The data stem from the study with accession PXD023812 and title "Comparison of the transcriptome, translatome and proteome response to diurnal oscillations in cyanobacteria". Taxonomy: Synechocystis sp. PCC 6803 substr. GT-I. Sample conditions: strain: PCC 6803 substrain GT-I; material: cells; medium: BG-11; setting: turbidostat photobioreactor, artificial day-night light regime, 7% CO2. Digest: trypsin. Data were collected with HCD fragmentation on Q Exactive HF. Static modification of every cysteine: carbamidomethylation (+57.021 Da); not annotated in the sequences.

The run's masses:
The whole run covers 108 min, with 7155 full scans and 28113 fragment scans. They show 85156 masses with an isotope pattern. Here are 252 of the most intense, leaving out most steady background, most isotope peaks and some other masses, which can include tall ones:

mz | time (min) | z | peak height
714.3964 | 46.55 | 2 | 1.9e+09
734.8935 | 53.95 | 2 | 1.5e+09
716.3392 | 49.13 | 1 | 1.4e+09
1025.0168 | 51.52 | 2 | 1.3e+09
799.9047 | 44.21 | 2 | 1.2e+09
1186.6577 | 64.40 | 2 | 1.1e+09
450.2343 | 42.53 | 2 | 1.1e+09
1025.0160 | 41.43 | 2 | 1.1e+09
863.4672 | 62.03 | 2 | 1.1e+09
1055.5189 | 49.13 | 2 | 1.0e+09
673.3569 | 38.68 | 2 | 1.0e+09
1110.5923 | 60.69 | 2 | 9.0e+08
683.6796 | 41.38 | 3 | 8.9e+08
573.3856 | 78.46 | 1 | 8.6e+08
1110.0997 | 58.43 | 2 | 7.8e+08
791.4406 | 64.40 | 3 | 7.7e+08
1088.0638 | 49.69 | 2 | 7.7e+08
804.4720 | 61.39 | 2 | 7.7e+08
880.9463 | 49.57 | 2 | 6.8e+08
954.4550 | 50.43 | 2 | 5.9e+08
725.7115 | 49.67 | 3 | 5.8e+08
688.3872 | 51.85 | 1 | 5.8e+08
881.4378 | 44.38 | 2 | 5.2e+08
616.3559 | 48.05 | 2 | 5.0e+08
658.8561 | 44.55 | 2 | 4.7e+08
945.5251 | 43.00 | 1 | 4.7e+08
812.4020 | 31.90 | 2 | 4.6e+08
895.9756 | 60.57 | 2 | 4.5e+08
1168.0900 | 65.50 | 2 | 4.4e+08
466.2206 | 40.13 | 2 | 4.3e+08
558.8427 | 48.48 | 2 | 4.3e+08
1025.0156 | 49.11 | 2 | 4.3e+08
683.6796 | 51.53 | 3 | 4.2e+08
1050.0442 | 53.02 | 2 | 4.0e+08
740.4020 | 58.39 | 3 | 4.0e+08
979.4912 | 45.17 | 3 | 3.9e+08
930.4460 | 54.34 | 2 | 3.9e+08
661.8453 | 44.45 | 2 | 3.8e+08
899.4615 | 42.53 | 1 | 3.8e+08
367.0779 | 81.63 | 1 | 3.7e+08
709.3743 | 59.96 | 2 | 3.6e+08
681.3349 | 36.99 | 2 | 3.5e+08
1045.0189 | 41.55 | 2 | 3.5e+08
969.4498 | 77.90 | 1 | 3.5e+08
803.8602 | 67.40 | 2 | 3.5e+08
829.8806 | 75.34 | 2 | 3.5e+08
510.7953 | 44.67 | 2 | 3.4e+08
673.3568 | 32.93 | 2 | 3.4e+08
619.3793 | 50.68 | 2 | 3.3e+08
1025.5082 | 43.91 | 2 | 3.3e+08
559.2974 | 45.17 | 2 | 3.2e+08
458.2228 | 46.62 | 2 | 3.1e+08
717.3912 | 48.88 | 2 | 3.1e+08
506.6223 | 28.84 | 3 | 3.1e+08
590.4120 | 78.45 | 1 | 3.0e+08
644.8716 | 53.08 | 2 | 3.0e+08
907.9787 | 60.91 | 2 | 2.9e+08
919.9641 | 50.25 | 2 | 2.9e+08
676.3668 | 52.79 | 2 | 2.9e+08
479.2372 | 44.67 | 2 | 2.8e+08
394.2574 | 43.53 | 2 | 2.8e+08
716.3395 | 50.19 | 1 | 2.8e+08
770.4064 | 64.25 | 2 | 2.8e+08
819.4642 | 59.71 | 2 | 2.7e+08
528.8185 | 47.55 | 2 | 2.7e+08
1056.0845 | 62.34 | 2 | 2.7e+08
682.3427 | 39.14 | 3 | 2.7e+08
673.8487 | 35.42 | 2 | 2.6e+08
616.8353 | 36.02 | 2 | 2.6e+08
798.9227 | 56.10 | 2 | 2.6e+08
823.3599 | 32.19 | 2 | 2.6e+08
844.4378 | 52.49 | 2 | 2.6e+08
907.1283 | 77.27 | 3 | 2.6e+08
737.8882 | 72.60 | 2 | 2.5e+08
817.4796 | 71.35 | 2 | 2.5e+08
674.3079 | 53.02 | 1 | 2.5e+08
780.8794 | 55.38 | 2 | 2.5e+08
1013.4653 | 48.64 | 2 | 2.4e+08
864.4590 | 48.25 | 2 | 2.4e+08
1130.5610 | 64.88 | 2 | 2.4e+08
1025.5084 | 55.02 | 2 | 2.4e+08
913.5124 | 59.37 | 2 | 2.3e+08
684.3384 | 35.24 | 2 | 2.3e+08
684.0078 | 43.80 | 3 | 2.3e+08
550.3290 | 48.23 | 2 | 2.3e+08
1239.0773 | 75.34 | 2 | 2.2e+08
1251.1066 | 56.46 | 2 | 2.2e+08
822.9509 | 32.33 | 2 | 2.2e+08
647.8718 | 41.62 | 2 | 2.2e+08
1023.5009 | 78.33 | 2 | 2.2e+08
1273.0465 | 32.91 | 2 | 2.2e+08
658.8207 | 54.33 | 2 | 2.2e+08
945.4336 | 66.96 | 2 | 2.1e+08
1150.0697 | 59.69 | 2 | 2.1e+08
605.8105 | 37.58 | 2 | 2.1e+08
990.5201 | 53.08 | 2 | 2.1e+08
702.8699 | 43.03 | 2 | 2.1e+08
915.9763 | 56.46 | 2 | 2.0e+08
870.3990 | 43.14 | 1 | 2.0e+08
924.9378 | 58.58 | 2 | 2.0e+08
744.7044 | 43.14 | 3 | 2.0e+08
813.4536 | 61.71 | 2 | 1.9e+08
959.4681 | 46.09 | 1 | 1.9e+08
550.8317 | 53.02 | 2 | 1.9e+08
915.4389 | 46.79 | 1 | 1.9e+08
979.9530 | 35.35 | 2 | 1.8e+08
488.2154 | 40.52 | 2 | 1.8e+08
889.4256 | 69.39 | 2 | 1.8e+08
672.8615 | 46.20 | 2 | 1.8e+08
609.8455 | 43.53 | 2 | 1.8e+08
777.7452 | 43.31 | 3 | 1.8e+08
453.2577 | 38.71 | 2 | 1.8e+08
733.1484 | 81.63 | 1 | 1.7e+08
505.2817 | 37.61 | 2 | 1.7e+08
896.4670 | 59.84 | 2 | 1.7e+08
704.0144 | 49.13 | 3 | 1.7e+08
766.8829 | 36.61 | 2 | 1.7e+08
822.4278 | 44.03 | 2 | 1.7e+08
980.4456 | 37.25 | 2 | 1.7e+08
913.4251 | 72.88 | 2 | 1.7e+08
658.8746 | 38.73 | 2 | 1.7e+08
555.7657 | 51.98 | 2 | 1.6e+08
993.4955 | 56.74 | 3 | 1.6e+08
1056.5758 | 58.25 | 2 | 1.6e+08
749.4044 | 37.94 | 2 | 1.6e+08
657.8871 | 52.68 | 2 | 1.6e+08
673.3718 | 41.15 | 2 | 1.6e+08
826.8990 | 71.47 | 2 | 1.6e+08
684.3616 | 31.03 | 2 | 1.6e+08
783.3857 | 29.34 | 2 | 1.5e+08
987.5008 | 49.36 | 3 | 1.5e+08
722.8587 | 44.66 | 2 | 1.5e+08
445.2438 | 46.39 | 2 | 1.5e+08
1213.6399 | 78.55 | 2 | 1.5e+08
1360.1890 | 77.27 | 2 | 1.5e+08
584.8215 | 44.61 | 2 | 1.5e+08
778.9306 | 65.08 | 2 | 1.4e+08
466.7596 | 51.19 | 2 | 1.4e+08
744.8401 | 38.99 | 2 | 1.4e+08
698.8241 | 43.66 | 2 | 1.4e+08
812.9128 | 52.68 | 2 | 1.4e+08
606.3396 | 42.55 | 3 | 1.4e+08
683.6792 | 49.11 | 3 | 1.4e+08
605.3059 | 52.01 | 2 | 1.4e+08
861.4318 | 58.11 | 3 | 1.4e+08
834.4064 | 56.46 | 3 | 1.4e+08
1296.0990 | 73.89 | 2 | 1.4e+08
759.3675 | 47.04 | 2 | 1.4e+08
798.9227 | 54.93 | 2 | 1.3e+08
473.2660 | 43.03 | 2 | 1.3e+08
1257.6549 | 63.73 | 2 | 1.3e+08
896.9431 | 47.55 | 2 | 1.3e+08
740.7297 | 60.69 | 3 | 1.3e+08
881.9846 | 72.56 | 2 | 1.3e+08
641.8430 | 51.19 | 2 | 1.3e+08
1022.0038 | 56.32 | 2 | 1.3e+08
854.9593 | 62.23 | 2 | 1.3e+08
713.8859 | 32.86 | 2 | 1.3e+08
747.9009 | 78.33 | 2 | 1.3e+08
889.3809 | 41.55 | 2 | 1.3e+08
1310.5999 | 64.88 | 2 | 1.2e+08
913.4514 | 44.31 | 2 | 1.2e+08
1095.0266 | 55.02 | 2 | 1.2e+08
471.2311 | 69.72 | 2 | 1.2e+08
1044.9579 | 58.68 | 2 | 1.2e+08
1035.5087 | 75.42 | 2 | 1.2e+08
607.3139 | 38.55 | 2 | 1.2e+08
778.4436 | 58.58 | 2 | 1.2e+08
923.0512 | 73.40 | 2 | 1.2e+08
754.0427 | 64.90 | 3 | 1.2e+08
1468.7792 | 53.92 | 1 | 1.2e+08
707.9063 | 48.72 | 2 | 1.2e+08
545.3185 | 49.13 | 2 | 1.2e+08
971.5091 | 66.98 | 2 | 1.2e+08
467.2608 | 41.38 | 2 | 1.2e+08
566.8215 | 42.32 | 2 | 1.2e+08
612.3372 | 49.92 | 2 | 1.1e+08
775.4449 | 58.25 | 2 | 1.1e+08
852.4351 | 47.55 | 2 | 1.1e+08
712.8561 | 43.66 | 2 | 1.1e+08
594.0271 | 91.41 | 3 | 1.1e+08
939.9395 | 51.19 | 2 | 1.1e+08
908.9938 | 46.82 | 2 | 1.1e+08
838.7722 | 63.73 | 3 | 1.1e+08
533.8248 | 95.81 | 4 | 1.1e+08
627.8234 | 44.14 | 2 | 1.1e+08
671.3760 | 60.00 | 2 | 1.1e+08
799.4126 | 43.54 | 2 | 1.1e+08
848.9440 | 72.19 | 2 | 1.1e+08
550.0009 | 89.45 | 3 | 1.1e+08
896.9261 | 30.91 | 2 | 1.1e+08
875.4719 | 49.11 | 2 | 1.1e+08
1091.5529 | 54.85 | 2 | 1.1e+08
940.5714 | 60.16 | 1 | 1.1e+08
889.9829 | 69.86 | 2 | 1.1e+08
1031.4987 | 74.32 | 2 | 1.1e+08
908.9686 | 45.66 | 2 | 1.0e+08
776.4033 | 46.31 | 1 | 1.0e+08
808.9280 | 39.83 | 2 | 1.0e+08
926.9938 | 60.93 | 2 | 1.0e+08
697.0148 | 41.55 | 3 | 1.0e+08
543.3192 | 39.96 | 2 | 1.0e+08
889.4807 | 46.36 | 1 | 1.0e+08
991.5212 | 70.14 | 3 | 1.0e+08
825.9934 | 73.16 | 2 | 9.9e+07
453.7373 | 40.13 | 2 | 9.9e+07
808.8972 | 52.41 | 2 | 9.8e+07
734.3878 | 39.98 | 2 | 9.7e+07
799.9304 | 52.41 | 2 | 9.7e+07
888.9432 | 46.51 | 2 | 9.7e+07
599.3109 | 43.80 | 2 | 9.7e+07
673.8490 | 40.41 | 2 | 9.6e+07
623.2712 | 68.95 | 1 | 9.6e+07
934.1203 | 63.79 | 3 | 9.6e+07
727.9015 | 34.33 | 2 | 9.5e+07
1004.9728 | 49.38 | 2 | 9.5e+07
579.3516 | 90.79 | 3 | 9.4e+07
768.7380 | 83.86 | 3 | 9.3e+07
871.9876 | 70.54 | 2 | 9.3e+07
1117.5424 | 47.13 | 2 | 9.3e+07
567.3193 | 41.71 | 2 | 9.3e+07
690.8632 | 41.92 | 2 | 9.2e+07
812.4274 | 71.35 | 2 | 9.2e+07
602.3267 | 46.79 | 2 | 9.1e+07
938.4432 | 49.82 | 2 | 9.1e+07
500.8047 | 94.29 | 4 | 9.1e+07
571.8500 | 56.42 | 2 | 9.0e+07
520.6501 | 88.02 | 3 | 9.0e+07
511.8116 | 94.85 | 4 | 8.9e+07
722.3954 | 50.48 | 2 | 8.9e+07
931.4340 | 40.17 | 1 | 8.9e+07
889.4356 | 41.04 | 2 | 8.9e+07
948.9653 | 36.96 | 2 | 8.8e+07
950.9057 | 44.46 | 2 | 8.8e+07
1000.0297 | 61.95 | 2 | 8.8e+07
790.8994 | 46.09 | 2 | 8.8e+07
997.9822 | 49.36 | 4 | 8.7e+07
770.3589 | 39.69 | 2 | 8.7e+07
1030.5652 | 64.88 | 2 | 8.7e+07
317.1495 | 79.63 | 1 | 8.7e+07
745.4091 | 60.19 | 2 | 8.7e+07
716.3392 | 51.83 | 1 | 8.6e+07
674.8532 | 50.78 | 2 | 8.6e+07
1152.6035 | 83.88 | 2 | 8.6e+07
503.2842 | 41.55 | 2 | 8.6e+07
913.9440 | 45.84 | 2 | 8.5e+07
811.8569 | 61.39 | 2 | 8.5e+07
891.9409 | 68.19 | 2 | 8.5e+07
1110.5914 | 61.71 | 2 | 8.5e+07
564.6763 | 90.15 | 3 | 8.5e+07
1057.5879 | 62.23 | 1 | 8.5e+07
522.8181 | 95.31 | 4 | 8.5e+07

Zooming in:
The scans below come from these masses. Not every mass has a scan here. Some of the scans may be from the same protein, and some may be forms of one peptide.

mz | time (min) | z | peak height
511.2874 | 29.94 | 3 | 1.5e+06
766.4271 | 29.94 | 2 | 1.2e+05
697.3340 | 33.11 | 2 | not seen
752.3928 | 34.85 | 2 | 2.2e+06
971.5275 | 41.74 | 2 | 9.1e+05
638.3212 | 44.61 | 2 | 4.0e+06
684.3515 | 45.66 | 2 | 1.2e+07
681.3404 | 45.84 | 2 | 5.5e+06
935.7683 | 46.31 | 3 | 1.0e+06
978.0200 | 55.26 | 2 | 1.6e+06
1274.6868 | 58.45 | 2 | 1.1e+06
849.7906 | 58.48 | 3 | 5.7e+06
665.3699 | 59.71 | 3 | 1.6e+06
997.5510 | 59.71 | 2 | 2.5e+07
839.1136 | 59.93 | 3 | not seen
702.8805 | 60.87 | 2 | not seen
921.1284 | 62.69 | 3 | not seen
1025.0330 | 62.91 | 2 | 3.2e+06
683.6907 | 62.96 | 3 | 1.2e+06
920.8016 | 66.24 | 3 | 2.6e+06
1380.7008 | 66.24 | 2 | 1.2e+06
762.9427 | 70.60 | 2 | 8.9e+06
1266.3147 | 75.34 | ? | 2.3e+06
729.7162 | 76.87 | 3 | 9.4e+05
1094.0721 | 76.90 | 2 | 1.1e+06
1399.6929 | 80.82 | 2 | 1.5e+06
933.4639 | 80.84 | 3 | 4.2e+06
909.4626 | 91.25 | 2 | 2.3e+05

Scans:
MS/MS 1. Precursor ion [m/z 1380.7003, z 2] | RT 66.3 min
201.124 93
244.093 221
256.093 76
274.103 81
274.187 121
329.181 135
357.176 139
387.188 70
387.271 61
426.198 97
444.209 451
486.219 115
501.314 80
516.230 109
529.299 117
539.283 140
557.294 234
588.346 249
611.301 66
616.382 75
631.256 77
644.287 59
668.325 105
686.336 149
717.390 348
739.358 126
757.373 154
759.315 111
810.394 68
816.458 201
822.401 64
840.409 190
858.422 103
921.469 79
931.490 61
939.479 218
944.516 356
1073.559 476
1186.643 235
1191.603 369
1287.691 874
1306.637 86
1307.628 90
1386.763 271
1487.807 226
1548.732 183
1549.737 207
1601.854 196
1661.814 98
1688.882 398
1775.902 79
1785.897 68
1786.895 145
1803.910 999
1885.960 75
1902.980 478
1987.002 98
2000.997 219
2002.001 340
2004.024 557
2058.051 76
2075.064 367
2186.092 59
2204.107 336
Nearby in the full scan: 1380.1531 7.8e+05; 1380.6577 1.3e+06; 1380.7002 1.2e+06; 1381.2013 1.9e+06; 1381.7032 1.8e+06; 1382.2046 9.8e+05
Suggested sequence: SIQDIEATVDSNTVTLEQVESNIVR
Confidence: firm, 99%
Protein: Chorismate synthase (aroC, P23353)
Annotation:
201.124 b_2
244.093 internal QD
274.187 y_2
329.181 b_3
357.176 internal IQD
387.188 internal ATVD
387.271 y_3
426.198 b_4-H2O
444.209 b_4
486.219 internal QDIE
501.314 y_4
529.299 a_5
539.283 b_5-H2O
557.294 b_5
588.346 y_5
668.325 b_6-H2O
686.336 b_6
717.390 y_6
739.358 b_7-H2O
757.373 b_7
816.458 y_7
840.409 b_8-H2O
858.422 b_8
939.479 b_9-H2O
944.516 y_8
1073.559 y_9
1186.643 y_10
1287.691 y_11
1386.763 y_12
1487.807 y_13
1601.854 y_14
1688.882 y_15
1785.897 y_16-H2O
1786.895 y_16-NH3
1803.910 y_16
1885.960 y_17-NH3
1902.980 y_17
1987.002 y_18-NH3
2004.024 y_18
2058.051 y_19-NH3
2075.064 y_19
2186.092 y_20-H2O
2204.107 y_20

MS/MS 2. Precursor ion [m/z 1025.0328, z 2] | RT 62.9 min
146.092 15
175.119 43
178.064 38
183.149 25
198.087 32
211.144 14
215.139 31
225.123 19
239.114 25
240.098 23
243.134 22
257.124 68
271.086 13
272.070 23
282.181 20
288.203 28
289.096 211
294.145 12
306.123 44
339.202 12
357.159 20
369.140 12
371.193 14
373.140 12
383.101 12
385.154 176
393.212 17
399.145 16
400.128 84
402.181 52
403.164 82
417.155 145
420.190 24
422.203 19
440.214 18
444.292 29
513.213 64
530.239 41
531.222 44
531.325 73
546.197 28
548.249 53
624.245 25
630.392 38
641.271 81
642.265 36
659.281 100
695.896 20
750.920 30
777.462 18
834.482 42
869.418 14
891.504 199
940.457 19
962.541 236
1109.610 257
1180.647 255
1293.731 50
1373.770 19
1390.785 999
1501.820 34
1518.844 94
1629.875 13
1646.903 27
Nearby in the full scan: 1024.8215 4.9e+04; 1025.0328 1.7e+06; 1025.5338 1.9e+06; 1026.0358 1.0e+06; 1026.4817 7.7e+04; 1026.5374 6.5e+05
Suggested sequence: ELCQQPIAFAGGFVSGVLR
Confidence: firm, 99%
Protein: UPF0426 protein ssl0294 (ssl0294, P74786)
Annotation:
175.119 y_1
183.149 internal PI-CO
211.144 internal PI
215.139 a_2
225.123 b_2-H2O
243.134 b_2
257.124 internal QQ
282.181 internal PIA
288.203 y_2
289.096 internal CQ
339.202 internal QPI
385.154 b_3-H2O
402.181 internal LCQ
403.164 b_3
417.155 internal CQQ
444.292 y_4
513.213 b_4-H2O
530.239 internal LCQQ
531.222 b_4
531.325 y_5
630.392 y_6
641.271 b_5-H2O
659.281 b_5
695.896 y_14²⁺
750.920 y_15-H2O²⁺
777.462 y_7
834.482 y_8
869.418 b_7
891.504 y_9
940.457 b_8
962.541 y_10
1109.610 y_11
1180.647 y_12
1293.731 y_13
1390.785 y_14
1501.820 y_15-NH3
1518.844 y_15
1629.875 y_16-NH3
1646.903 y_16

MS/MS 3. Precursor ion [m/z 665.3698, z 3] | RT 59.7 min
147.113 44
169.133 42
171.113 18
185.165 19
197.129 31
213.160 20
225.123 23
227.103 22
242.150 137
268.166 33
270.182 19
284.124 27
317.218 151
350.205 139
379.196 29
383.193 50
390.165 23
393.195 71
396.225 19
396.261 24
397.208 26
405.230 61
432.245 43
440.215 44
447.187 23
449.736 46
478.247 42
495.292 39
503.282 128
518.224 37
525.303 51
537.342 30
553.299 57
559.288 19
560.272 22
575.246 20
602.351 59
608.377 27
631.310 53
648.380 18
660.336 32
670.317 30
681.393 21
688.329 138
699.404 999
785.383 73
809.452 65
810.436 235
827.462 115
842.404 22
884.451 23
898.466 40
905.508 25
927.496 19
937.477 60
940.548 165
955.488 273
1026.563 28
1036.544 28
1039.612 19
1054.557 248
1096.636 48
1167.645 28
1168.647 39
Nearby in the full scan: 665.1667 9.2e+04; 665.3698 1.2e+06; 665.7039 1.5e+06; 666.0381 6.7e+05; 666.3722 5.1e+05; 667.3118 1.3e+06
Suggested sequence: IGPEYAGPLGVLQPVADGIK
Confidence: firm, 99%
Protein: NAD(P)H-quinone oxidoreductase subunit 1 (ndhA, P26522)
Annotation:
147.113 y_1
169.133 internal PV-CO
171.113 b_2
185.165 internal VL-CO
197.129 internal PV
213.160 internal VL
227.103 internal PE
242.150 internal LQ
268.166 b_3
270.182 internal LGV
284.124 internal GPE
317.218 y_3
350.205 y_7²⁺
379.196 b_4-H2O
383.193 internal PVAD
390.165 internal PEY
396.225 internal QPVA
397.208 b_4
405.230 y_8-H2O²⁺
432.245 y_4
440.215 internal PVADG
447.187 internal GPEY
503.282 y_5
518.224 internal PEYAG
553.299 internal PVADGI
560.272 b_5
602.351 y_6
608.377 internal PLGVLQ
631.310 b_6
660.336 a_7
670.317 b_7-H2O
681.393 y_7-H2O
688.329 b_7
699.404 y_7
785.383 b_8
809.452 y_8-H2O
810.436 y_8-NH3
827.462 y_8
898.466 b_9
927.496 a_10
937.477 b_10-H2O
940.548 y_9
955.488 b_10
1026.563 a_11
1036.544 b_11-H2O
1039.612 y_10
1054.557 b_11
1096.636 y_11
1167.645 b_12
1168.647 b_12+i

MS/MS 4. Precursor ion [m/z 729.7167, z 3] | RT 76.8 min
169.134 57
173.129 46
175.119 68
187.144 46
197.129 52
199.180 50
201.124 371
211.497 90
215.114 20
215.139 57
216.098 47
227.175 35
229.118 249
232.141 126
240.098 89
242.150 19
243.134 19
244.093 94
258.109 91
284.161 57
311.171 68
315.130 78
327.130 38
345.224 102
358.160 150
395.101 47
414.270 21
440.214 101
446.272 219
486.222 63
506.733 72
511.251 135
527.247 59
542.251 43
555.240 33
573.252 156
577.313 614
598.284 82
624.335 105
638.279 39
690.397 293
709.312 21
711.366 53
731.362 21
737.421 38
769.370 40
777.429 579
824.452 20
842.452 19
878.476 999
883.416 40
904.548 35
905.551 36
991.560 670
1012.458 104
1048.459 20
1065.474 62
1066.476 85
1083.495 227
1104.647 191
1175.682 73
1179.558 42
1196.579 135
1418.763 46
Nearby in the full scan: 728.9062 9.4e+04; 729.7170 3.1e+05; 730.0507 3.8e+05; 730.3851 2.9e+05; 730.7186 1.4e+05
Suggested sequence: DLEQSPVNEAIITSIMTLGR
Confidence: firm, 99%
Protein: Slr1103 protein (slr1103, P72747)
Annotation:
169.134 internal PV-CO
175.119 y_1
187.144 internal IT-CO
197.129 internal PV
199.180 internal II-CO
201.124 a_2
215.114 y_2-NH3
215.139 internal IT
216.098 internal QS
227.175 internal II
229.118 b_2
232.141 y_2
240.098 internal EQ-H2O
243.134 internal LE
244.093 internal NE
258.109 internal EQ
284.161 internal SPV
311.171 internal PVN
315.130 internal NEA
345.224 y_3
358.160 b_3
440.214 internal PVNE
446.272 y_4
486.222 b_4
511.251 internal PVNEA
555.240 b_5-H2O
573.252 b_5
577.313 y_5
624.335 internal PVNEAI
690.397 y_6
769.370 b_7
777.429 y_7
842.452 y_16-H2O²⁺
878.476 y_8
883.416 b_8
991.560 y_9
1012.458 b_9
1066.476 b_10-NH3
1083.495 b_10
1104.647 y_10
1175.682 y_11
1179.558 b_11-NH3
1196.579 b_11
1418.763 y_13

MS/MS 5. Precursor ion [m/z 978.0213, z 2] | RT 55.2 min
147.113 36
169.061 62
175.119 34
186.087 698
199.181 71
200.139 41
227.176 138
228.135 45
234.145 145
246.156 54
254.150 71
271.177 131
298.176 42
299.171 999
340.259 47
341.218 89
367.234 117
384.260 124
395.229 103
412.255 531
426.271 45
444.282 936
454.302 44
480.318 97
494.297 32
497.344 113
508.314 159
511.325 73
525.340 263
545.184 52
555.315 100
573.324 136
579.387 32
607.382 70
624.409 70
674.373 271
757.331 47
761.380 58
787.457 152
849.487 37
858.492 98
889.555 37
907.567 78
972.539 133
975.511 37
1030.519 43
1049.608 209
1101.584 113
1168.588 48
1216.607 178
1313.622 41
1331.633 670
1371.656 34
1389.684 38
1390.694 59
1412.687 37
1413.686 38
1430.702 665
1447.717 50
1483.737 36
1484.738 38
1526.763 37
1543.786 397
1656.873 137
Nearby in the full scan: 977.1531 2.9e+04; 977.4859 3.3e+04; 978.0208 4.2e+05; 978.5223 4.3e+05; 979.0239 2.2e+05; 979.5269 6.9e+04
Suggested sequence: ANILLVDDENALTEPLSK
Confidence: firm, 99%
Protein: OmpR subfamily (slr1837, P73404)
Annotation:
147.113 y_1
169.061 b_2-NH3
186.087 b_2
199.181 internal IL-CO
200.139 internal NI-CO
227.176 internal IL
228.135 internal NI
234.145 y_2
271.177 a_3
298.176 internal PLS
299.171 b_3
340.259 internal ILL
341.218 internal NIL
384.260 a_4
395.229 b_4-NH3
412.255 b_4
426.271 y_4-H2O
444.282 y_4
454.302 internal NILL
497.344 a_5
508.314 b_5-NH3
525.340 b_5
555.315 y_5-H2O
573.324 y_5
607.382 b_6-NH3
624.409 b_6
674.373 y_6
787.457 y_7
858.492 y_8
972.539 y_9
1101.584 y_10
1168.588 b_11
1216.607 y_11
1313.622 y_12-H2O
1331.633 y_12
1412.687 y_13-H2O
1413.686 y_13-NH3
1430.702 y_13
1526.763 y_14-NH3
1543.786 y_14
1656.873 y_15
Probably mixed in: DLEDLRDLGANSALGPSTETIVTEADAR/3 at m/z 977.15, with y_1 175.119, y_2 246.156, y_7 761.380, y_9 975.511, y_13 1389.684, b_14 1483.737

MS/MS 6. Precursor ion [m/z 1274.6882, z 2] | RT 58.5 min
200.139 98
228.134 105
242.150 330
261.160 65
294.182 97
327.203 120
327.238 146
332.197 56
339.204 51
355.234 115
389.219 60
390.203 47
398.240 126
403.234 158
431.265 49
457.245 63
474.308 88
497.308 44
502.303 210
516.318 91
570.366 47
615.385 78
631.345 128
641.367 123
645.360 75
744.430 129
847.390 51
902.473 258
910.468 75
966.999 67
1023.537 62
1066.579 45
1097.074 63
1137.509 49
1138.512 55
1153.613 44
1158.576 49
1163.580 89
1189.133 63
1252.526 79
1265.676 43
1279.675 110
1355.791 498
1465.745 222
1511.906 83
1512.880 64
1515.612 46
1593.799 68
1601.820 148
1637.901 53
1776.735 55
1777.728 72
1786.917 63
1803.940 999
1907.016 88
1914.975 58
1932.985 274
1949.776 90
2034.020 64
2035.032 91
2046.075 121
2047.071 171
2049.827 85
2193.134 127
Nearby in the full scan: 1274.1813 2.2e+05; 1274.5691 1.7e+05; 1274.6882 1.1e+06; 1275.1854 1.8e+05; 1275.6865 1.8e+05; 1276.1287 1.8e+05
Suggested sequence: VAAIFLEPLQGEGGVRPGDLAYFK at M+1
Confidence: firm, 99%
Protein: Acetylornithine aminotransferase (argD, P73133)
Annotation:
242.150 b_3
261.160 internal IF
294.182 y_2
327.238 a_4
332.197 internal AIF
339.204 internal PLQ
355.234 b_4
390.203 internal FLE
403.234 internal AAIF
457.245 y_3
474.308 a_5
502.303 b_5
615.385 b_6
631.345 y_12-H2O²⁺
641.367 y_5
744.430 b_7
902.473 y_17²⁺
910.468 y_8
966.999 y_18²⁺
1023.537 y_19²⁺
1066.579 y_9
1097.074 y_20²⁺
1153.613 y_21²⁺
1189.133 y_22²⁺
1265.676 parent-NH3²⁺
1279.675 y_12
1465.745 y_14
1593.799 y_15
1637.901 b_16
1786.917 y_17-NH3
1803.940 y_17
1907.016 b_19
1914.975 y_18-H2O
1932.985 y_18
2046.075 y_19
2047.071 y_19+i
2193.134 y_20

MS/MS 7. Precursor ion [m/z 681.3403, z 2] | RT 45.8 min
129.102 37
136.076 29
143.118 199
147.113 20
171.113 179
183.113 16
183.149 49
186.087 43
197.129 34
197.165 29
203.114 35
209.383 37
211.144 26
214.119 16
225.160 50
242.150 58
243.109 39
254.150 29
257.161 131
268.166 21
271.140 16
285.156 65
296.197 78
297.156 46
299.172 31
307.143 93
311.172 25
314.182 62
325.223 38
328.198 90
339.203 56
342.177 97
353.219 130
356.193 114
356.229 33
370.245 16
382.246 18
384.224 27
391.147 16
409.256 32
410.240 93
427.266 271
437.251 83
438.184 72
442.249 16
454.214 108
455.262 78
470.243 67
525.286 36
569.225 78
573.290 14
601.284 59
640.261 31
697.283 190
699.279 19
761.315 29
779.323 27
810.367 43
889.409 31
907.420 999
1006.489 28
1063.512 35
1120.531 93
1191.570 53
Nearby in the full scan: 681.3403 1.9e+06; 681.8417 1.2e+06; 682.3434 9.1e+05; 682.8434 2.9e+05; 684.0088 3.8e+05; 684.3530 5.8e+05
Suggested sequence: GLAGGVPIGAMMCK
Confidence: firm, 99%
Protein: Acetylornithine aminotransferase (argD, P73133)
Annotation:
129.102 y_1-H2O
143.118 a_2
147.113 y_1
171.113 b_2
183.149 internal PI-CO
186.087 internal AGG
197.129 internal VP
211.144 internal PI
214.119 internal GGV
242.150 b_3
254.150 internal GVP
268.166 internal PIG
285.156 internal AGGV
299.172 b_4
307.143 y_2
311.172 internal GGVP
328.198 a_5
339.203 internal PIGA
356.193 b_5
391.147 internal GAMM
427.266 a_6
437.251 b_6-H2O
438.184 y_3
454.214 y_8²⁺
455.262 b_6
470.243 internal PIGAM
569.225 y_4
601.284 internal PIGAMM
640.261 y_5
697.283 y_6
810.367 y_7
907.420 y_8
1006.489 y_9
1063.512 y_10
1120.531 y_11
1191.570 y_12

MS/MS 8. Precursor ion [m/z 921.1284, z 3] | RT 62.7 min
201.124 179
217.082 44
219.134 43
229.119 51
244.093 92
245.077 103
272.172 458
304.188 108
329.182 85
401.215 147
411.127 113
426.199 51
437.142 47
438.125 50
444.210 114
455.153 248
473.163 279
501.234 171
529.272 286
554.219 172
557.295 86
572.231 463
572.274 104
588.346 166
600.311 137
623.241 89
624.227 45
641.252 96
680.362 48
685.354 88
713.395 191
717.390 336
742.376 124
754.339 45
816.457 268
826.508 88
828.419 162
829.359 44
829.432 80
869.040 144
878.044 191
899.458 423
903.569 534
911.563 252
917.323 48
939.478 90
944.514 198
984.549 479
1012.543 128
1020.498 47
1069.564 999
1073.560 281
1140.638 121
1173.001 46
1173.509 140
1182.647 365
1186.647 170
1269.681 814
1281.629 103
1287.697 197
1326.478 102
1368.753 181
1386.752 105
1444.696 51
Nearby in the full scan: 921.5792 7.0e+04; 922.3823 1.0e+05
Against scan 1, this peptide measures about 0.98 Da heavier. Recurring here: scan 1's y_5, y_6, y_7, y_8, y_9, y_10, y_11 and y_12.
Suggested sequence: SIQDIEATVDSN(deam)TVTLEQVESNIVR
Confidence: good, 90%
Protein: Chorismate synthase (aroC, P23353)
Annotation:
201.124 b_2
329.182 b_3
426.199 b_4-H2O
444.210 b_4
557.295 b_5
588.346 y_5
717.390 y_6
816.457 y_7
939.478 b_9-H2O
944.514 y_8
1073.560 y_9
1186.647 y_10
1269.681 y_11-H2O
1287.697 y_11
1368.753 y_12-H2O
1386.752 y_12

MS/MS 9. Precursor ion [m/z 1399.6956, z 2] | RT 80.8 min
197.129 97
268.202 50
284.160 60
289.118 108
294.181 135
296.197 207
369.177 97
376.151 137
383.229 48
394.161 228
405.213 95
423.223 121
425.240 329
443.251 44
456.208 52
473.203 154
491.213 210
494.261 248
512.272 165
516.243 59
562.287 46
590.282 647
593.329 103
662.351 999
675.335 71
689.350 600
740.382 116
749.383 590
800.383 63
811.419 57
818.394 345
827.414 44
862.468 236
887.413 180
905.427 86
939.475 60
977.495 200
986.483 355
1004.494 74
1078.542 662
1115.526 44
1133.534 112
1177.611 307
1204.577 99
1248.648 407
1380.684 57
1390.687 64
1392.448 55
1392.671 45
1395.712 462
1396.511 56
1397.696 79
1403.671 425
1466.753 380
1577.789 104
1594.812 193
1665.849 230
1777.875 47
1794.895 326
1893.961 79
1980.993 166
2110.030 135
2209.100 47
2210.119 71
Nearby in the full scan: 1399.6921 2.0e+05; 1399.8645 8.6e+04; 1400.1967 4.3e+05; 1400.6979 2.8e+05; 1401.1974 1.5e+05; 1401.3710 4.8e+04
Suggested sequence: (ac)-TYSPVVESVEAQAFAVTDLSPAAEFK
Confidence: firm, 99%
Protein: Acetylornithine aminotransferase (argD, P73133)
Annotation:
197.129 internal PV
284.160 internal SPV
289.118 b_2-H2O
294.181 y_2
296.197 internal PVV
369.177 internal PAAE
376.151 b_3-H2O
383.229 internal SPVV
394.161 b_3
405.213 y_3-H2O
423.223 y_3
425.240 internal PVVE
473.203 b_4-H2O
491.213 b_4
494.261 y_4
512.272 internal PVVES
516.243 internal PAAEF
562.287 a_5
590.282 b_5
662.351 y_6
689.350 b_6
749.383 y_7
800.383 b_7-H2O
818.394 b_7
862.468 y_8
887.413 b_8-H2O
905.427 b_8
977.495 y_9
986.483 b_9-H2O
1004.494 b_9
1078.542 y_10
1115.526 b_10-H2O
1133.534 b_10
1177.611 y_11
1204.577 b_11
1248.648 y_12
1390.687 parent-H2O²⁺
1395.712 y_13
1403.671 b_13
1466.753 y_14
1577.789 y_15-NH3
1594.812 y_15
1665.849 y_16
1777.875 y_17-NH3
1794.895 y_17
1893.961 y_18
1980.993 y_19
2110.030 y_20
2209.100 y_21
2210.119 y_21+i

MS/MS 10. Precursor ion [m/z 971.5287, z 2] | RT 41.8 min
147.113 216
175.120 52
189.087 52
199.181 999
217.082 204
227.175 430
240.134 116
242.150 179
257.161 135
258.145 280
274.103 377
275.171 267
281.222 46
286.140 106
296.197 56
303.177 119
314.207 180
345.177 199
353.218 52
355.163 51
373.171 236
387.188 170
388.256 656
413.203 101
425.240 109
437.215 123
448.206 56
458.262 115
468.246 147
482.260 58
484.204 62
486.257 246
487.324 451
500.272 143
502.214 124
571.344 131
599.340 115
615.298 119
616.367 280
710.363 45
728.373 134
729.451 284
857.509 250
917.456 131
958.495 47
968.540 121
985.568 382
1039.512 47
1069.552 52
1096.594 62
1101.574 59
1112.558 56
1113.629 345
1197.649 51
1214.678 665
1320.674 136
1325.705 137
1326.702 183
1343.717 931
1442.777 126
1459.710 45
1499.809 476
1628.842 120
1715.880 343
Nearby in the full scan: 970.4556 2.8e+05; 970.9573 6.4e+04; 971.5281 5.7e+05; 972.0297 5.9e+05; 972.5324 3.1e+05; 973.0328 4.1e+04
Suggested sequence: IISEGVETQQQLEVLQK
Confidence: firm, 99%
Protein: Slr1103 protein (slr1103, P72747)
Annotation:
147.113 y_1
189.087 internal SE-CO
199.181 a_2
217.082 internal SE
227.175 b_2
242.150 internal QL
257.161 y_2-H2O
258.145 y_2-NH3
274.103 internal SEG
275.171 y_2
286.140 internal EGV
296.197 b_3-H2O
314.207 b_3
373.171 internal SEGV
387.188 internal ISEG
388.256 y_3
425.240 b_4-H2O
482.260 b_5-H2O
487.324 y_4
500.272 b_5
571.344 a_6
599.340 b_6
616.367 y_5
729.451 y_6
857.509 y_7
968.540 y_8-NH3
985.568 y_8
1096.594 y_9-NH3
1113.629 y_9
1197.649 y_10-NH3
1214.678 y_10
1325.705 y_11-H2O
1326.702 b_12
1343.717 y_11
1442.777 y_12
1499.809 y_13
1628.842 y_14
1715.880 y_15

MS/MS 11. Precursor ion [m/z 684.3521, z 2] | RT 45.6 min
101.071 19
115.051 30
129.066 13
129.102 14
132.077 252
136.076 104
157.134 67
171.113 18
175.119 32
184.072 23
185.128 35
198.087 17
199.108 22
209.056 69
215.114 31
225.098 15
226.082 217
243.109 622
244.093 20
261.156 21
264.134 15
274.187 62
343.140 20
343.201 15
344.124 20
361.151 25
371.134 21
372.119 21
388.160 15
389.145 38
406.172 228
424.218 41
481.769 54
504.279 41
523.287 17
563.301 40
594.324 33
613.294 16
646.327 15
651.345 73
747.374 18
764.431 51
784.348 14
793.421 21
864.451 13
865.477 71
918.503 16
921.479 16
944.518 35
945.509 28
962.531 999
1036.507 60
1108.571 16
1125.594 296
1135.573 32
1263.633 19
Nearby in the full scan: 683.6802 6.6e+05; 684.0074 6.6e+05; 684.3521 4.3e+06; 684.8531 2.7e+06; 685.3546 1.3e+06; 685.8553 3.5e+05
Suggested sequence: NQYPTLFTEVR
Confidence: firm, 99%
Protein: Acetylornithine aminotransferase (argD, P73133)
Annotation:
101.071 Q immonium
136.076 Y immonium
171.113 internal PT-CO
175.119 y_1
199.108 internal PT
215.114 a_2
225.098 b_2-H2O
226.082 b_2-NH3
243.109 b_2
274.187 y_2
388.160 b_3-H2O
389.145 b_3-NH3
406.172 b_3
481.769 y_8²⁺
504.279 y_4
563.301 y_9²⁺
651.345 y_5
764.431 y_6
865.477 y_7
944.518 y_8-H2O
945.509 y_8-NH3
962.531 y_8
1108.571 y_9-NH3
1125.594 y_9

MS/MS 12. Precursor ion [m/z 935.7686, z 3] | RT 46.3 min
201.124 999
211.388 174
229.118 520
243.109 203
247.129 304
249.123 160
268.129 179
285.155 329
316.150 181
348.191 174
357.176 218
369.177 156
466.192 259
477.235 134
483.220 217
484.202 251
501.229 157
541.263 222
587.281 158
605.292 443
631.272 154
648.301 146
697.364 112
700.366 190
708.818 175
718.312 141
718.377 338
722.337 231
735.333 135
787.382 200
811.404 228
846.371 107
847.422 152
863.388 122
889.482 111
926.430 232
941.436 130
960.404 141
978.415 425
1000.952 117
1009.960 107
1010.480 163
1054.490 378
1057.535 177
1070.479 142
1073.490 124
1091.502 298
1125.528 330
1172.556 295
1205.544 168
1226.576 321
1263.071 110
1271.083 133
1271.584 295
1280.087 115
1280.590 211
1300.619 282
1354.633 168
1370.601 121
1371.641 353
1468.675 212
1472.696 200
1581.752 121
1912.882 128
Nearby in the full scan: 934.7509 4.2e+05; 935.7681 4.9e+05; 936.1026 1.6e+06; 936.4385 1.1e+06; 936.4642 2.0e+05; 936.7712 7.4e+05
Suggested sequence: QGVTDFSGADINQTAQDNRPQSIDID
Confidence: firm, 99%
Protein: UPF0426 protein ssl0294 (ssl0294, P74786)
Annotation:
201.124 internal VT
229.118 y_2-H2O
243.109 internal NQ
247.129 y_2
268.129 b_3-NH3
285.155 b_3
316.150 internal VTD
357.176 internal GADI
369.177 b_4-NH3
483.220 b_5-H2O
484.202 b_5-NH3
501.229 b_5
541.263 internal PQSID
631.272 b_6-NH3
648.301 b_6
735.333 b_7
787.382 y_7
863.388 b_9
960.404 b_10-H2O
978.415 b_10
1000.952 b_19-H2O²⁺
1009.960 b_19²⁺
1057.535 y_9
1073.490 b_11-H2O
1091.502 b_11
1172.556 y_10
1205.544 b_12
1271.083 b_24-H2O²⁺
1271.584 b_24-NH3²⁺
1280.087 b_24²⁺
1280.590 b_24²⁺+i
1300.619 y_11
1354.633 y_12-NH3
1371.641 y_12
1472.696 y_13

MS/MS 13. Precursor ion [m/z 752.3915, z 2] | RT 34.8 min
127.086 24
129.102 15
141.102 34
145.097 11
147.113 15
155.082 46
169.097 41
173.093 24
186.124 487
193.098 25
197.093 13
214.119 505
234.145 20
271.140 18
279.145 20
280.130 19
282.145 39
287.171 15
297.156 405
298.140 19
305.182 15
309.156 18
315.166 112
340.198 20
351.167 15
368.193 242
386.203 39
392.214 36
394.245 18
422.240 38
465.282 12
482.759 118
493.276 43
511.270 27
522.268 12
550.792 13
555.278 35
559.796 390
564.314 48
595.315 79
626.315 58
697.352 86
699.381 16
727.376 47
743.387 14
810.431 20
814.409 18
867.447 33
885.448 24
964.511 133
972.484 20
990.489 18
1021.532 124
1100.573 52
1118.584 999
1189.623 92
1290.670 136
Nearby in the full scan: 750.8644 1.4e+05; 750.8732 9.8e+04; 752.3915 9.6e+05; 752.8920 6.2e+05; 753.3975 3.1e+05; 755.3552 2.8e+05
Suggested sequence: NVTAPGPGLAAYSASK
Confidence: firm, 99%
Protein: Short-chain alcohol dehydrogenase family (slr1208, P73359)
Annotation:
127.086 internal PG-CO
129.102 y_1-H2O
141.102 internal AP-CO
145.097 internal TA-CO
147.113 y_1
155.082 internal PG
169.097 internal AP
173.093 internal TA
186.124 a_2
197.093 b_2-NH3
214.119 b_2
234.145 y_2
287.171 a_3
297.156 b_3-H2O
298.140 b_3-NH3
305.182 y_3
309.156 internal PGPG
315.166 b_3
368.193 b_4-H2O
386.203 b_4
392.214 y_4
422.240 internal PGPGL
482.759 y_10²⁺
493.276 internal PGPGLA
511.270 y_11²⁺
522.268 b_6-H2O
550.792 y_12-H2O²⁺
555.278 y_5
559.796 y_12²⁺
595.315 y_13²⁺
626.315 y_6
697.352 y_7
743.387 parent-H2O²⁺
810.431 y_8
964.511 y_10
1021.532 y_11
1100.573 y_12-H2O
1118.584 y_12
1189.623 y_13
1290.670 y_14

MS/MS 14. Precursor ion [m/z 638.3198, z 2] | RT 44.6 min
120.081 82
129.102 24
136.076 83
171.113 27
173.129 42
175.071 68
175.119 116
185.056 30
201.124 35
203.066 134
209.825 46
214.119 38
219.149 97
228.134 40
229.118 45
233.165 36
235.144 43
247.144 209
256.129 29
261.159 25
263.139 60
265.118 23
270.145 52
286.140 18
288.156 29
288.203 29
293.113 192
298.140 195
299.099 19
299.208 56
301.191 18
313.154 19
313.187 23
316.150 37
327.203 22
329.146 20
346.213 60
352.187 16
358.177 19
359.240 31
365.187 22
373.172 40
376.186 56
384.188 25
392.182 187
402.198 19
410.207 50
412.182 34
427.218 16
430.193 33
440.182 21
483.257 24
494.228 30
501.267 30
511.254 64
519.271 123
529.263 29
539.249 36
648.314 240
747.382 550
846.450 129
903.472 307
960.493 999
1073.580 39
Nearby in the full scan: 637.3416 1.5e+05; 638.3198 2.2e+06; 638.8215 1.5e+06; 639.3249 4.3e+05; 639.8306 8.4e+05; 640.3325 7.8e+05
Suggested sequence: DSIGGVVECAIR
Confidence: firm, 99%
Protein: Chorismate synthase (aroC, P23353)
Annotation:
171.113 internal IG
173.129 internal SI-CO
175.071 a_2
175.119 y_1
185.056 b_2-H2O
201.124 internal SI
203.066 b_2
214.119 internal GGV
228.134 internal IGG
229.118 internal VE
288.156 a_3
288.203 y_2
298.140 b_3-H2O
313.187 internal GGVV
316.150 b_3
327.203 internal IGGV
359.240 y_3
365.187 y_6-H2O²⁺
373.172 b_4
402.198 a_5
412.182 b_5-H2O
430.193 b_5
501.267 a_6
511.254 b_6-H2O
519.271 y_4
529.263 b_6
648.314 y_5
747.382 y_6
846.450 y_7
903.472 y_8
960.493 y_9
1073.580 y_10

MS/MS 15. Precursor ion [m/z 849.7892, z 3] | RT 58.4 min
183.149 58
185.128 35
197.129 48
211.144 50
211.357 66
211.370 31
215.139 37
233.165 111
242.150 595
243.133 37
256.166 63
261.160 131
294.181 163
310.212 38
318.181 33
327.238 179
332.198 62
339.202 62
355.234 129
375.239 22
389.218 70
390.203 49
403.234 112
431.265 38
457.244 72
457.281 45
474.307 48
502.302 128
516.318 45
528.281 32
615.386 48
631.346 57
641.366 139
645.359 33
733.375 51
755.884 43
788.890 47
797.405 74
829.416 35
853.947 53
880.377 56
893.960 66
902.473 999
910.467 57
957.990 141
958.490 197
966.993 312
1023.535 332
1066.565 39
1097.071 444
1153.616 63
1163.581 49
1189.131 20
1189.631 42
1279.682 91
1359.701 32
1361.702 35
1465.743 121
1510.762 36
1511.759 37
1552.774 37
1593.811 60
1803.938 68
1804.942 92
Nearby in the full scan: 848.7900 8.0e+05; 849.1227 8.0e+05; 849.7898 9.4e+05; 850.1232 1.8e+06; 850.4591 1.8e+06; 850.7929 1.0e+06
Suggested sequence: VAAIFLEPLQGEGGVRPGDLAYFK
Confidence: firm, 99%
Protein: Acetylornithine aminotransferase (argD, P73133)
Annotation:
183.149 internal PL-CO
185.128 internal AI
211.144 internal PL
215.139 internal LE-CO
233.165 internal IF-CO
242.150 b_3
243.133 internal LE
256.166 internal AAI
261.160 internal IF
294.181 y_2
327.238 a_4
332.198 internal AIF
339.202 internal PLQ
355.234 b_4
390.203 internal FLE
403.234 internal AAIF
457.244 y_3
474.307 a_5
502.302 b_5
528.281 y_4
615.386 b_6
641.366 y_5
733.375 y_14²⁺
788.890 y_15-NH3²⁺
797.405 y_15²⁺
853.947 y_16²⁺
893.960 y_17-NH3²⁺
902.473 y_17²⁺
910.467 y_8
957.990 y_18-H2O²⁺
958.490 y_18-H2O²⁺+i
966.993 y_18²⁺
1023.535 y_19²⁺
1066.565 y_9
1097.071 y_20²⁺
1153.616 y_21²⁺
1189.131 y_22²⁺
1189.631 y_22²⁺+i
1279.682 y_12
1465.743 y_14
1593.811 y_15
1803.938 y_17
1804.942 y_17+i

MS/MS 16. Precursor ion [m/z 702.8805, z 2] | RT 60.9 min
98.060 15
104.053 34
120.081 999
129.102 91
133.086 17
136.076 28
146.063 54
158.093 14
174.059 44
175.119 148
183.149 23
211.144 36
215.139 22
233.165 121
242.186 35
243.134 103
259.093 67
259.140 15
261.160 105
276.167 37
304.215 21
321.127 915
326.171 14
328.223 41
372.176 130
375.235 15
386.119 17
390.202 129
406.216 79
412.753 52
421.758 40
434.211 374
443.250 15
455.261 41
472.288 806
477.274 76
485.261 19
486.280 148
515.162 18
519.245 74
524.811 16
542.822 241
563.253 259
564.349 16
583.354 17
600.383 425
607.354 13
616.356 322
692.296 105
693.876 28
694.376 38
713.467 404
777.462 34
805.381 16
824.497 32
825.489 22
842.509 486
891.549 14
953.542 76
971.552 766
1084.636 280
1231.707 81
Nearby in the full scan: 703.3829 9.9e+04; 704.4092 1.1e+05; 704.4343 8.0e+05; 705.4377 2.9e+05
Suggested sequence: (ac)-MFLEELKPVTR
Confidence: firm, 99%
Protein: UPF0426 protein ssl0294 (ssl0294, P74786)
Annotation:
104.053 M immonium
120.081 F immonium
146.063 a_1
158.093 y_1-NH3
174.059 b_1
175.119 y_1
215.139 internal LE-CO
233.165 internal FL-CO
242.186 internal LK
243.134 internal LE
259.093 internal EE
259.140 y_2-NH3
261.160 internal FL
276.167 y_2
321.127 b_2
372.176 internal LEE
375.235 y_3
390.202 internal FLE
406.216 a_3
412.753 y_7-H2O²⁺
421.758 y_7²⁺
434.211 b_3
455.261 y_4-NH3
472.288 y_4
477.274 y_8-H2O²⁺
485.261 internal LEEL
486.280 y_8²⁺
519.245 internal FLEE
542.822 y_9²⁺
563.253 b_4
583.354 y_5-NH3
600.383 y_5
607.354 y_10-H2O²⁺
616.356 y_10²⁺
692.296 b_5
693.876 parent-H2O²⁺
694.376 parent-H2O²⁺+i
713.467 y_6
805.381 b_6
824.497 y_7-H2O
825.489 y_7-NH3
842.509 y_7
953.542 y_8-H2O
971.552 y_8
1084.636 y_9
1231.707 y_10

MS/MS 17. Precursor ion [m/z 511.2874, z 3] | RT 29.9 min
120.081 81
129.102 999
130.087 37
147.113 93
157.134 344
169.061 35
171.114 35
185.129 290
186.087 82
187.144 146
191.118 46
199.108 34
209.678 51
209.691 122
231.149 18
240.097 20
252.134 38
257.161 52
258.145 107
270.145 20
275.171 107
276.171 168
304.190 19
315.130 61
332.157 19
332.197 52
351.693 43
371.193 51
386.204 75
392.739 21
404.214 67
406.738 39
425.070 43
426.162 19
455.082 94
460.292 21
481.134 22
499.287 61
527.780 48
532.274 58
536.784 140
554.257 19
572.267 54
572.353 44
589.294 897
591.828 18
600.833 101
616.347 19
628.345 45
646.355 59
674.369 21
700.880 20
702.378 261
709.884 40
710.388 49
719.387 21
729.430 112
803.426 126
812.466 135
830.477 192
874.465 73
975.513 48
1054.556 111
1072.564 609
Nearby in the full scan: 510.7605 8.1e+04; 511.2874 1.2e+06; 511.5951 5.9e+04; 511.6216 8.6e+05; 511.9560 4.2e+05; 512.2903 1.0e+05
Suggested sequence: IAFKPTATIGQEQK
Confidence: firm, 99%
Protein: Chorismate synthase (aroC, P23353)
Annotation:
120.081 F immonium
129.102 y_1-H2O
130.087 y_1-NH3
147.113 y_1
157.134 a_2
171.114 internal IG
185.129 b_2
186.087 internal GQ
199.108 internal PT
252.134 internal PTA-H2O
257.161 y_2-H2O
258.145 y_2-NH3
270.145 internal PTA
275.171 y_2
276.171 internal FK
315.130 internal GQE
332.197 b_3
351.693 y_6²⁺
371.193 internal PTAT
386.204 y_3-H2O
404.214 y_3
406.738 b_8-H2O²⁺
460.292 b_4
527.780 y_10-H2O²⁺
532.274 y_4
536.784 y_10²⁺
572.267 y_5-NH3
589.294 y_5
591.828 y_11-H2O²⁺
600.833 y_11²⁺
674.369 y_12²⁺
700.880 y_13-H2O²⁺
702.378 y_6
709.884 y_13²⁺
710.388 y_13²⁺+i
729.430 b_7
803.426 y_7
812.466 b_8-H2O
830.477 b_8
874.465 y_8
975.513 y_9
1054.556 y_10-H2O
1072.564 y_10

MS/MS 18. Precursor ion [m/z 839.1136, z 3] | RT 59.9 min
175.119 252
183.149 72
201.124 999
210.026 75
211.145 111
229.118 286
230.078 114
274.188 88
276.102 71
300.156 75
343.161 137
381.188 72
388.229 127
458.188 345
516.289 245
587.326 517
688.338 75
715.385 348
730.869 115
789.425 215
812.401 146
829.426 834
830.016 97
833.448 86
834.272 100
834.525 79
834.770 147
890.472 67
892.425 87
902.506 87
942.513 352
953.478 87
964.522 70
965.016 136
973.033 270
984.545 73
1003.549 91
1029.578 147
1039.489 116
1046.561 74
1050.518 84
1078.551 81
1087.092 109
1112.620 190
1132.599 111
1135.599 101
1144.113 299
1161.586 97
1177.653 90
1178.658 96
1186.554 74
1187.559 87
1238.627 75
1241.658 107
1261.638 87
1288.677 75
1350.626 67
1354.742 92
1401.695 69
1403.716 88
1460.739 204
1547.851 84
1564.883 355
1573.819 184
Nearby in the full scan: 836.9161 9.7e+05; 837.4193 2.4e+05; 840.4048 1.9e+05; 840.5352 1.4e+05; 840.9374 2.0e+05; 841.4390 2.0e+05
Suggested sequence: DINDLGVSHPILEGLLNQAQNVR
Confidence: firm, 99%
Protein: Slr1103 protein (slr1103, P72747)
Annotation:
175.119 y_1
183.149 internal PI-CO
201.124 a_2
211.145 internal PI
229.118 b_2
230.078 internal ND
274.188 y_2
300.156 internal LEG
343.161 b_3
381.188 internal GVSH
388.229 y_3
458.188 b_4
516.289 y_4
587.326 y_5
715.385 y_6
730.869 b_14²⁺
812.401 y_7-NH3
829.426 y_7
942.513 y_8
964.522 y_18-NH3²⁺
965.016 b_18²⁺
973.033 y_18²⁺
1029.578 y_19²⁺
1087.092 y_20²⁺
1112.620 y_10
1135.599 y_21-NH3²⁺
1144.113 y_21²⁺
1161.586 b_11
1241.658 y_11
1354.742 y_12
1403.716 b_13
1460.739 b_14
1547.851 y_14-NH3
1564.883 y_14
1573.819 b_15

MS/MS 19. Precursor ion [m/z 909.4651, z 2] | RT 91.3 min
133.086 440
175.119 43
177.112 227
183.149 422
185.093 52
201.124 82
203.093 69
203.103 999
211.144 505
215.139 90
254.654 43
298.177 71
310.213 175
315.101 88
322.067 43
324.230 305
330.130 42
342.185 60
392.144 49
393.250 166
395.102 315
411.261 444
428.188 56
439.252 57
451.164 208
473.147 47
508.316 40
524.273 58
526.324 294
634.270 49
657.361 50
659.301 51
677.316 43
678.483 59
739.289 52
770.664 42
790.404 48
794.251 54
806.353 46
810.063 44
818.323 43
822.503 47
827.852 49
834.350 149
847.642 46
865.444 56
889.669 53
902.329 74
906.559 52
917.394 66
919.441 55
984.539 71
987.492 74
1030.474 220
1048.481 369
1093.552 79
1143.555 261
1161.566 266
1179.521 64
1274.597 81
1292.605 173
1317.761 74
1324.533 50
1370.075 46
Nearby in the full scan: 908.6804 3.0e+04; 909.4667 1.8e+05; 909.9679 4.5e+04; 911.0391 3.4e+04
Suggested sequence: LTIFDEAEELMPILSP
Confidence: good, 90%
Protein: Slr0957 protein (slr0957, P74329)
Annotation:
183.149 internal PI-CO
185.093 y_2-H2O
201.124 internal LS
203.103 y_2
211.144 internal PI
215.139 b_2
298.177 y_3-H2O
310.213 b_3-H2O
324.230 internal PIL
330.130 internal EAE
342.185 internal LMP
392.144 internal FDE
411.261 y_4-H2O
508.316 y_5-H2O
526.324 y_5
657.361 y_6
790.404 b_7
919.441 b_8
1030.474 b_9-H2O
1048.481 b_9
1143.555 b_10-H2O
1161.566 b_10
1274.597 b_11-H2O
1292.605 b_11

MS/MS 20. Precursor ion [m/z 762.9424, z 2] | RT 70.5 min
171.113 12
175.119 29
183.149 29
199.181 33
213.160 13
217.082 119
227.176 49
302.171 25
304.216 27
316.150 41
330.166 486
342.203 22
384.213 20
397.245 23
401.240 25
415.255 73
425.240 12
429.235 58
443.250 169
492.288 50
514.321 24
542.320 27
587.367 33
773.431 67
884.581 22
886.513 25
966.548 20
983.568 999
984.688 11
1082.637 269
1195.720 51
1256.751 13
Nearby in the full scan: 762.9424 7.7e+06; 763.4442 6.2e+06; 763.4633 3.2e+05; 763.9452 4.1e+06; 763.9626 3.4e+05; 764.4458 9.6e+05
Suggested sequence: TDLIVPIGEWILR
Confidence: firm, 99%
Protein: Slr1103 protein (slr1103, P72747)
Annotation:
171.113 internal IG
175.119 y_1
199.181 internal LI-CO
213.160 internal IV
217.082 b_2
227.176 internal LI
302.171 a_3
330.166 b_3
342.203 internal DLI
415.255 a_4
425.240 b_4-H2O
443.250 b_4
492.288 y_8²⁺
514.321 a_5
542.320 b_5
587.367 y_4
773.431 y_6
886.513 y_7
966.548 y_8-NH3
983.568 y_8
1082.637 y_9
1195.720 y_10

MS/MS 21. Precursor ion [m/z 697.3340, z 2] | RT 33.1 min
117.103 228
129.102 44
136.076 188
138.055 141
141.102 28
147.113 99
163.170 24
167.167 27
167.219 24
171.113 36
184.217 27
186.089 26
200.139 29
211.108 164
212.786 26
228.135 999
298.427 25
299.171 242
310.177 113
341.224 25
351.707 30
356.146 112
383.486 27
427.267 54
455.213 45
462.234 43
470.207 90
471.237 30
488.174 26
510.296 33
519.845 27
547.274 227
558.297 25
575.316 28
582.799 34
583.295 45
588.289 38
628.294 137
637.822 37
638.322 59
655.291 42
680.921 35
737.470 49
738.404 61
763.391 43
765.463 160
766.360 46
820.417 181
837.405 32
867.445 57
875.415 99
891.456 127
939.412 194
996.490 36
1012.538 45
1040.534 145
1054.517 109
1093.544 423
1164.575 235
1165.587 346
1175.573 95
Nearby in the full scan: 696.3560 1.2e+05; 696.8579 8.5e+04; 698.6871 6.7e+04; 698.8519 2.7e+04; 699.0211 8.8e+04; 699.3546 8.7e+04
Against scan 7, the neutral mass is about 31.99 Da heavier. Recurring here: that scan's b_2, b_4 and y_1. Shifted by that mass, divided by the ion's charge: that scan's y_8 to 939.412, y_8²⁺ to 470.207.
Suggested sequence: GLAGGVPIGAM(ox)M(ox)CK
Confidence: good, 90%
Protein: Acetylornithine aminotransferase (argD, P73133)
Annotation:
129.102 y_1-H2O
147.113 y_1
171.113 b_2
299.171 b_4
470.207 y_8²⁺
875.415 y_8-CH4SO
939.412 y_8

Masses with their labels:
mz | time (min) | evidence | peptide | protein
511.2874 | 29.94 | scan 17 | IAFKPTATIGQEQK | aroC
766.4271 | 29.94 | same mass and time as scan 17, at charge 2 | IAFKPTATIGQEQK | aroC
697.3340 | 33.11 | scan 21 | GLAGGVPIGAM(ox)M(ox)CK | argD
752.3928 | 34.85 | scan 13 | NVTAPGPGLAAYSASK | Short-chain alcohol dehydrogenase family (P73359)
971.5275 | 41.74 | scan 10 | IISEGVETQQQLEVLQK | Slr1103 protein (P72747)
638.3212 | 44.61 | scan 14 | DSIGGVVECAIR | aroC
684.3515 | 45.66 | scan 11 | NQYPTLFTEVR | argD
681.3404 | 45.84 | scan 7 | GLAGGVPIGAMMCK | argD
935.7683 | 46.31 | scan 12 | QGVTDFSGADINQTAQDNRPQSIDID | ssl0294
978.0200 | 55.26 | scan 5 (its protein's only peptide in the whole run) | ANILLVDDENALTEPLSK | OmpR subfamily (P73404) (rests on one peptide)
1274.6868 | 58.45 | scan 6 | VAAIFLEPLQGEGGVRPGDLAYFK at M+1 | argD
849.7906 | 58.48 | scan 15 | VAAIFLEPLQGEGGVRPGDLAYFK | argD
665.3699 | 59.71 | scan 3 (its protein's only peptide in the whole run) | IGPEYAGPLGVLQPVADGIK | ndhA (rests on one peptide)
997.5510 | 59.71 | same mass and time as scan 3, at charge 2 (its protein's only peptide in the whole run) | IGPEYAGPLGVLQPVADGIK | ndhA (rests on one peptide)
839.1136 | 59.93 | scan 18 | DINDLGVSHPILEGLLNQAQNVR | Slr1103 protein (P72747)
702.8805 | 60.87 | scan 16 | (ac)-MFLEELKPVTR | ssl0294
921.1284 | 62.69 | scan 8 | SIQDIEATVDSN(deam)TVTLEQVESNIVR | aroC
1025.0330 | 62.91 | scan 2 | ELCQQPIAFAGGFVSGVLR | ssl0294
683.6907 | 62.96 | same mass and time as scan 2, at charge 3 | ELCQQPIAFAGGFVSGVLR | ssl0294
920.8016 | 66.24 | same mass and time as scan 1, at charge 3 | SIQDIEATVDSNTVTLEQVESNIVR | aroC
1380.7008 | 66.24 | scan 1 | SIQDIEATVDSNTVTLEQVESNIVR | aroC
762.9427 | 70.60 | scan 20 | TDLIVPIGEWILR | Slr1103 protein (P72747)
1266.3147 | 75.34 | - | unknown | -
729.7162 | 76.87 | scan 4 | DLEQSPVNEAIITSIMTLGR | Slr1103 protein (P72747)
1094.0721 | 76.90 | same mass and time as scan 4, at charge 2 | DLEQSPVNEAIITSIMTLGR | Slr1103 protein (P72747)
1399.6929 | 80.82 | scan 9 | (ac)-TYSPVVESVEAQAFAVTDLSPAAEFK | argD
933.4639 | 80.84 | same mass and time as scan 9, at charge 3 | (ac)-TYSPVVESVEAQAFAVTDLSPAAEFK | argD
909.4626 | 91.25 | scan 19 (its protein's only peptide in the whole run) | LTIFDEAEELMPILSP | Slr0957 protein (P74329) (rests on one peptide)

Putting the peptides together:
- Scans 1, 8, 14 and 17: 3 peptides of Chorismate synthase (aroC, P23353). These scans cover residues 158-182, 204-215 and 298-311 of its 362 residues.
- Scans 2, 12 and 16: 3 peptides of UPF0426 protein ssl0294 (ssl0294, P74786). These scans cover residues 1-30 and 45-70 of its 70 residues.
- Scans 4, 10, 18 and 20: 4 peptides of Slr1103 protein (slr1103, P72747). These scans cover residues 202-224, 505-517, 630-649 and 655-671 of its 706 residues.
- Scans 6, 7, 9, 11, 15 and 21: 4 peptides of Acetylornithine aminotransferase (argD, P73133). These scans cover residues 2-27, 212-235, 281-294 and 351-361 of its 429 residues.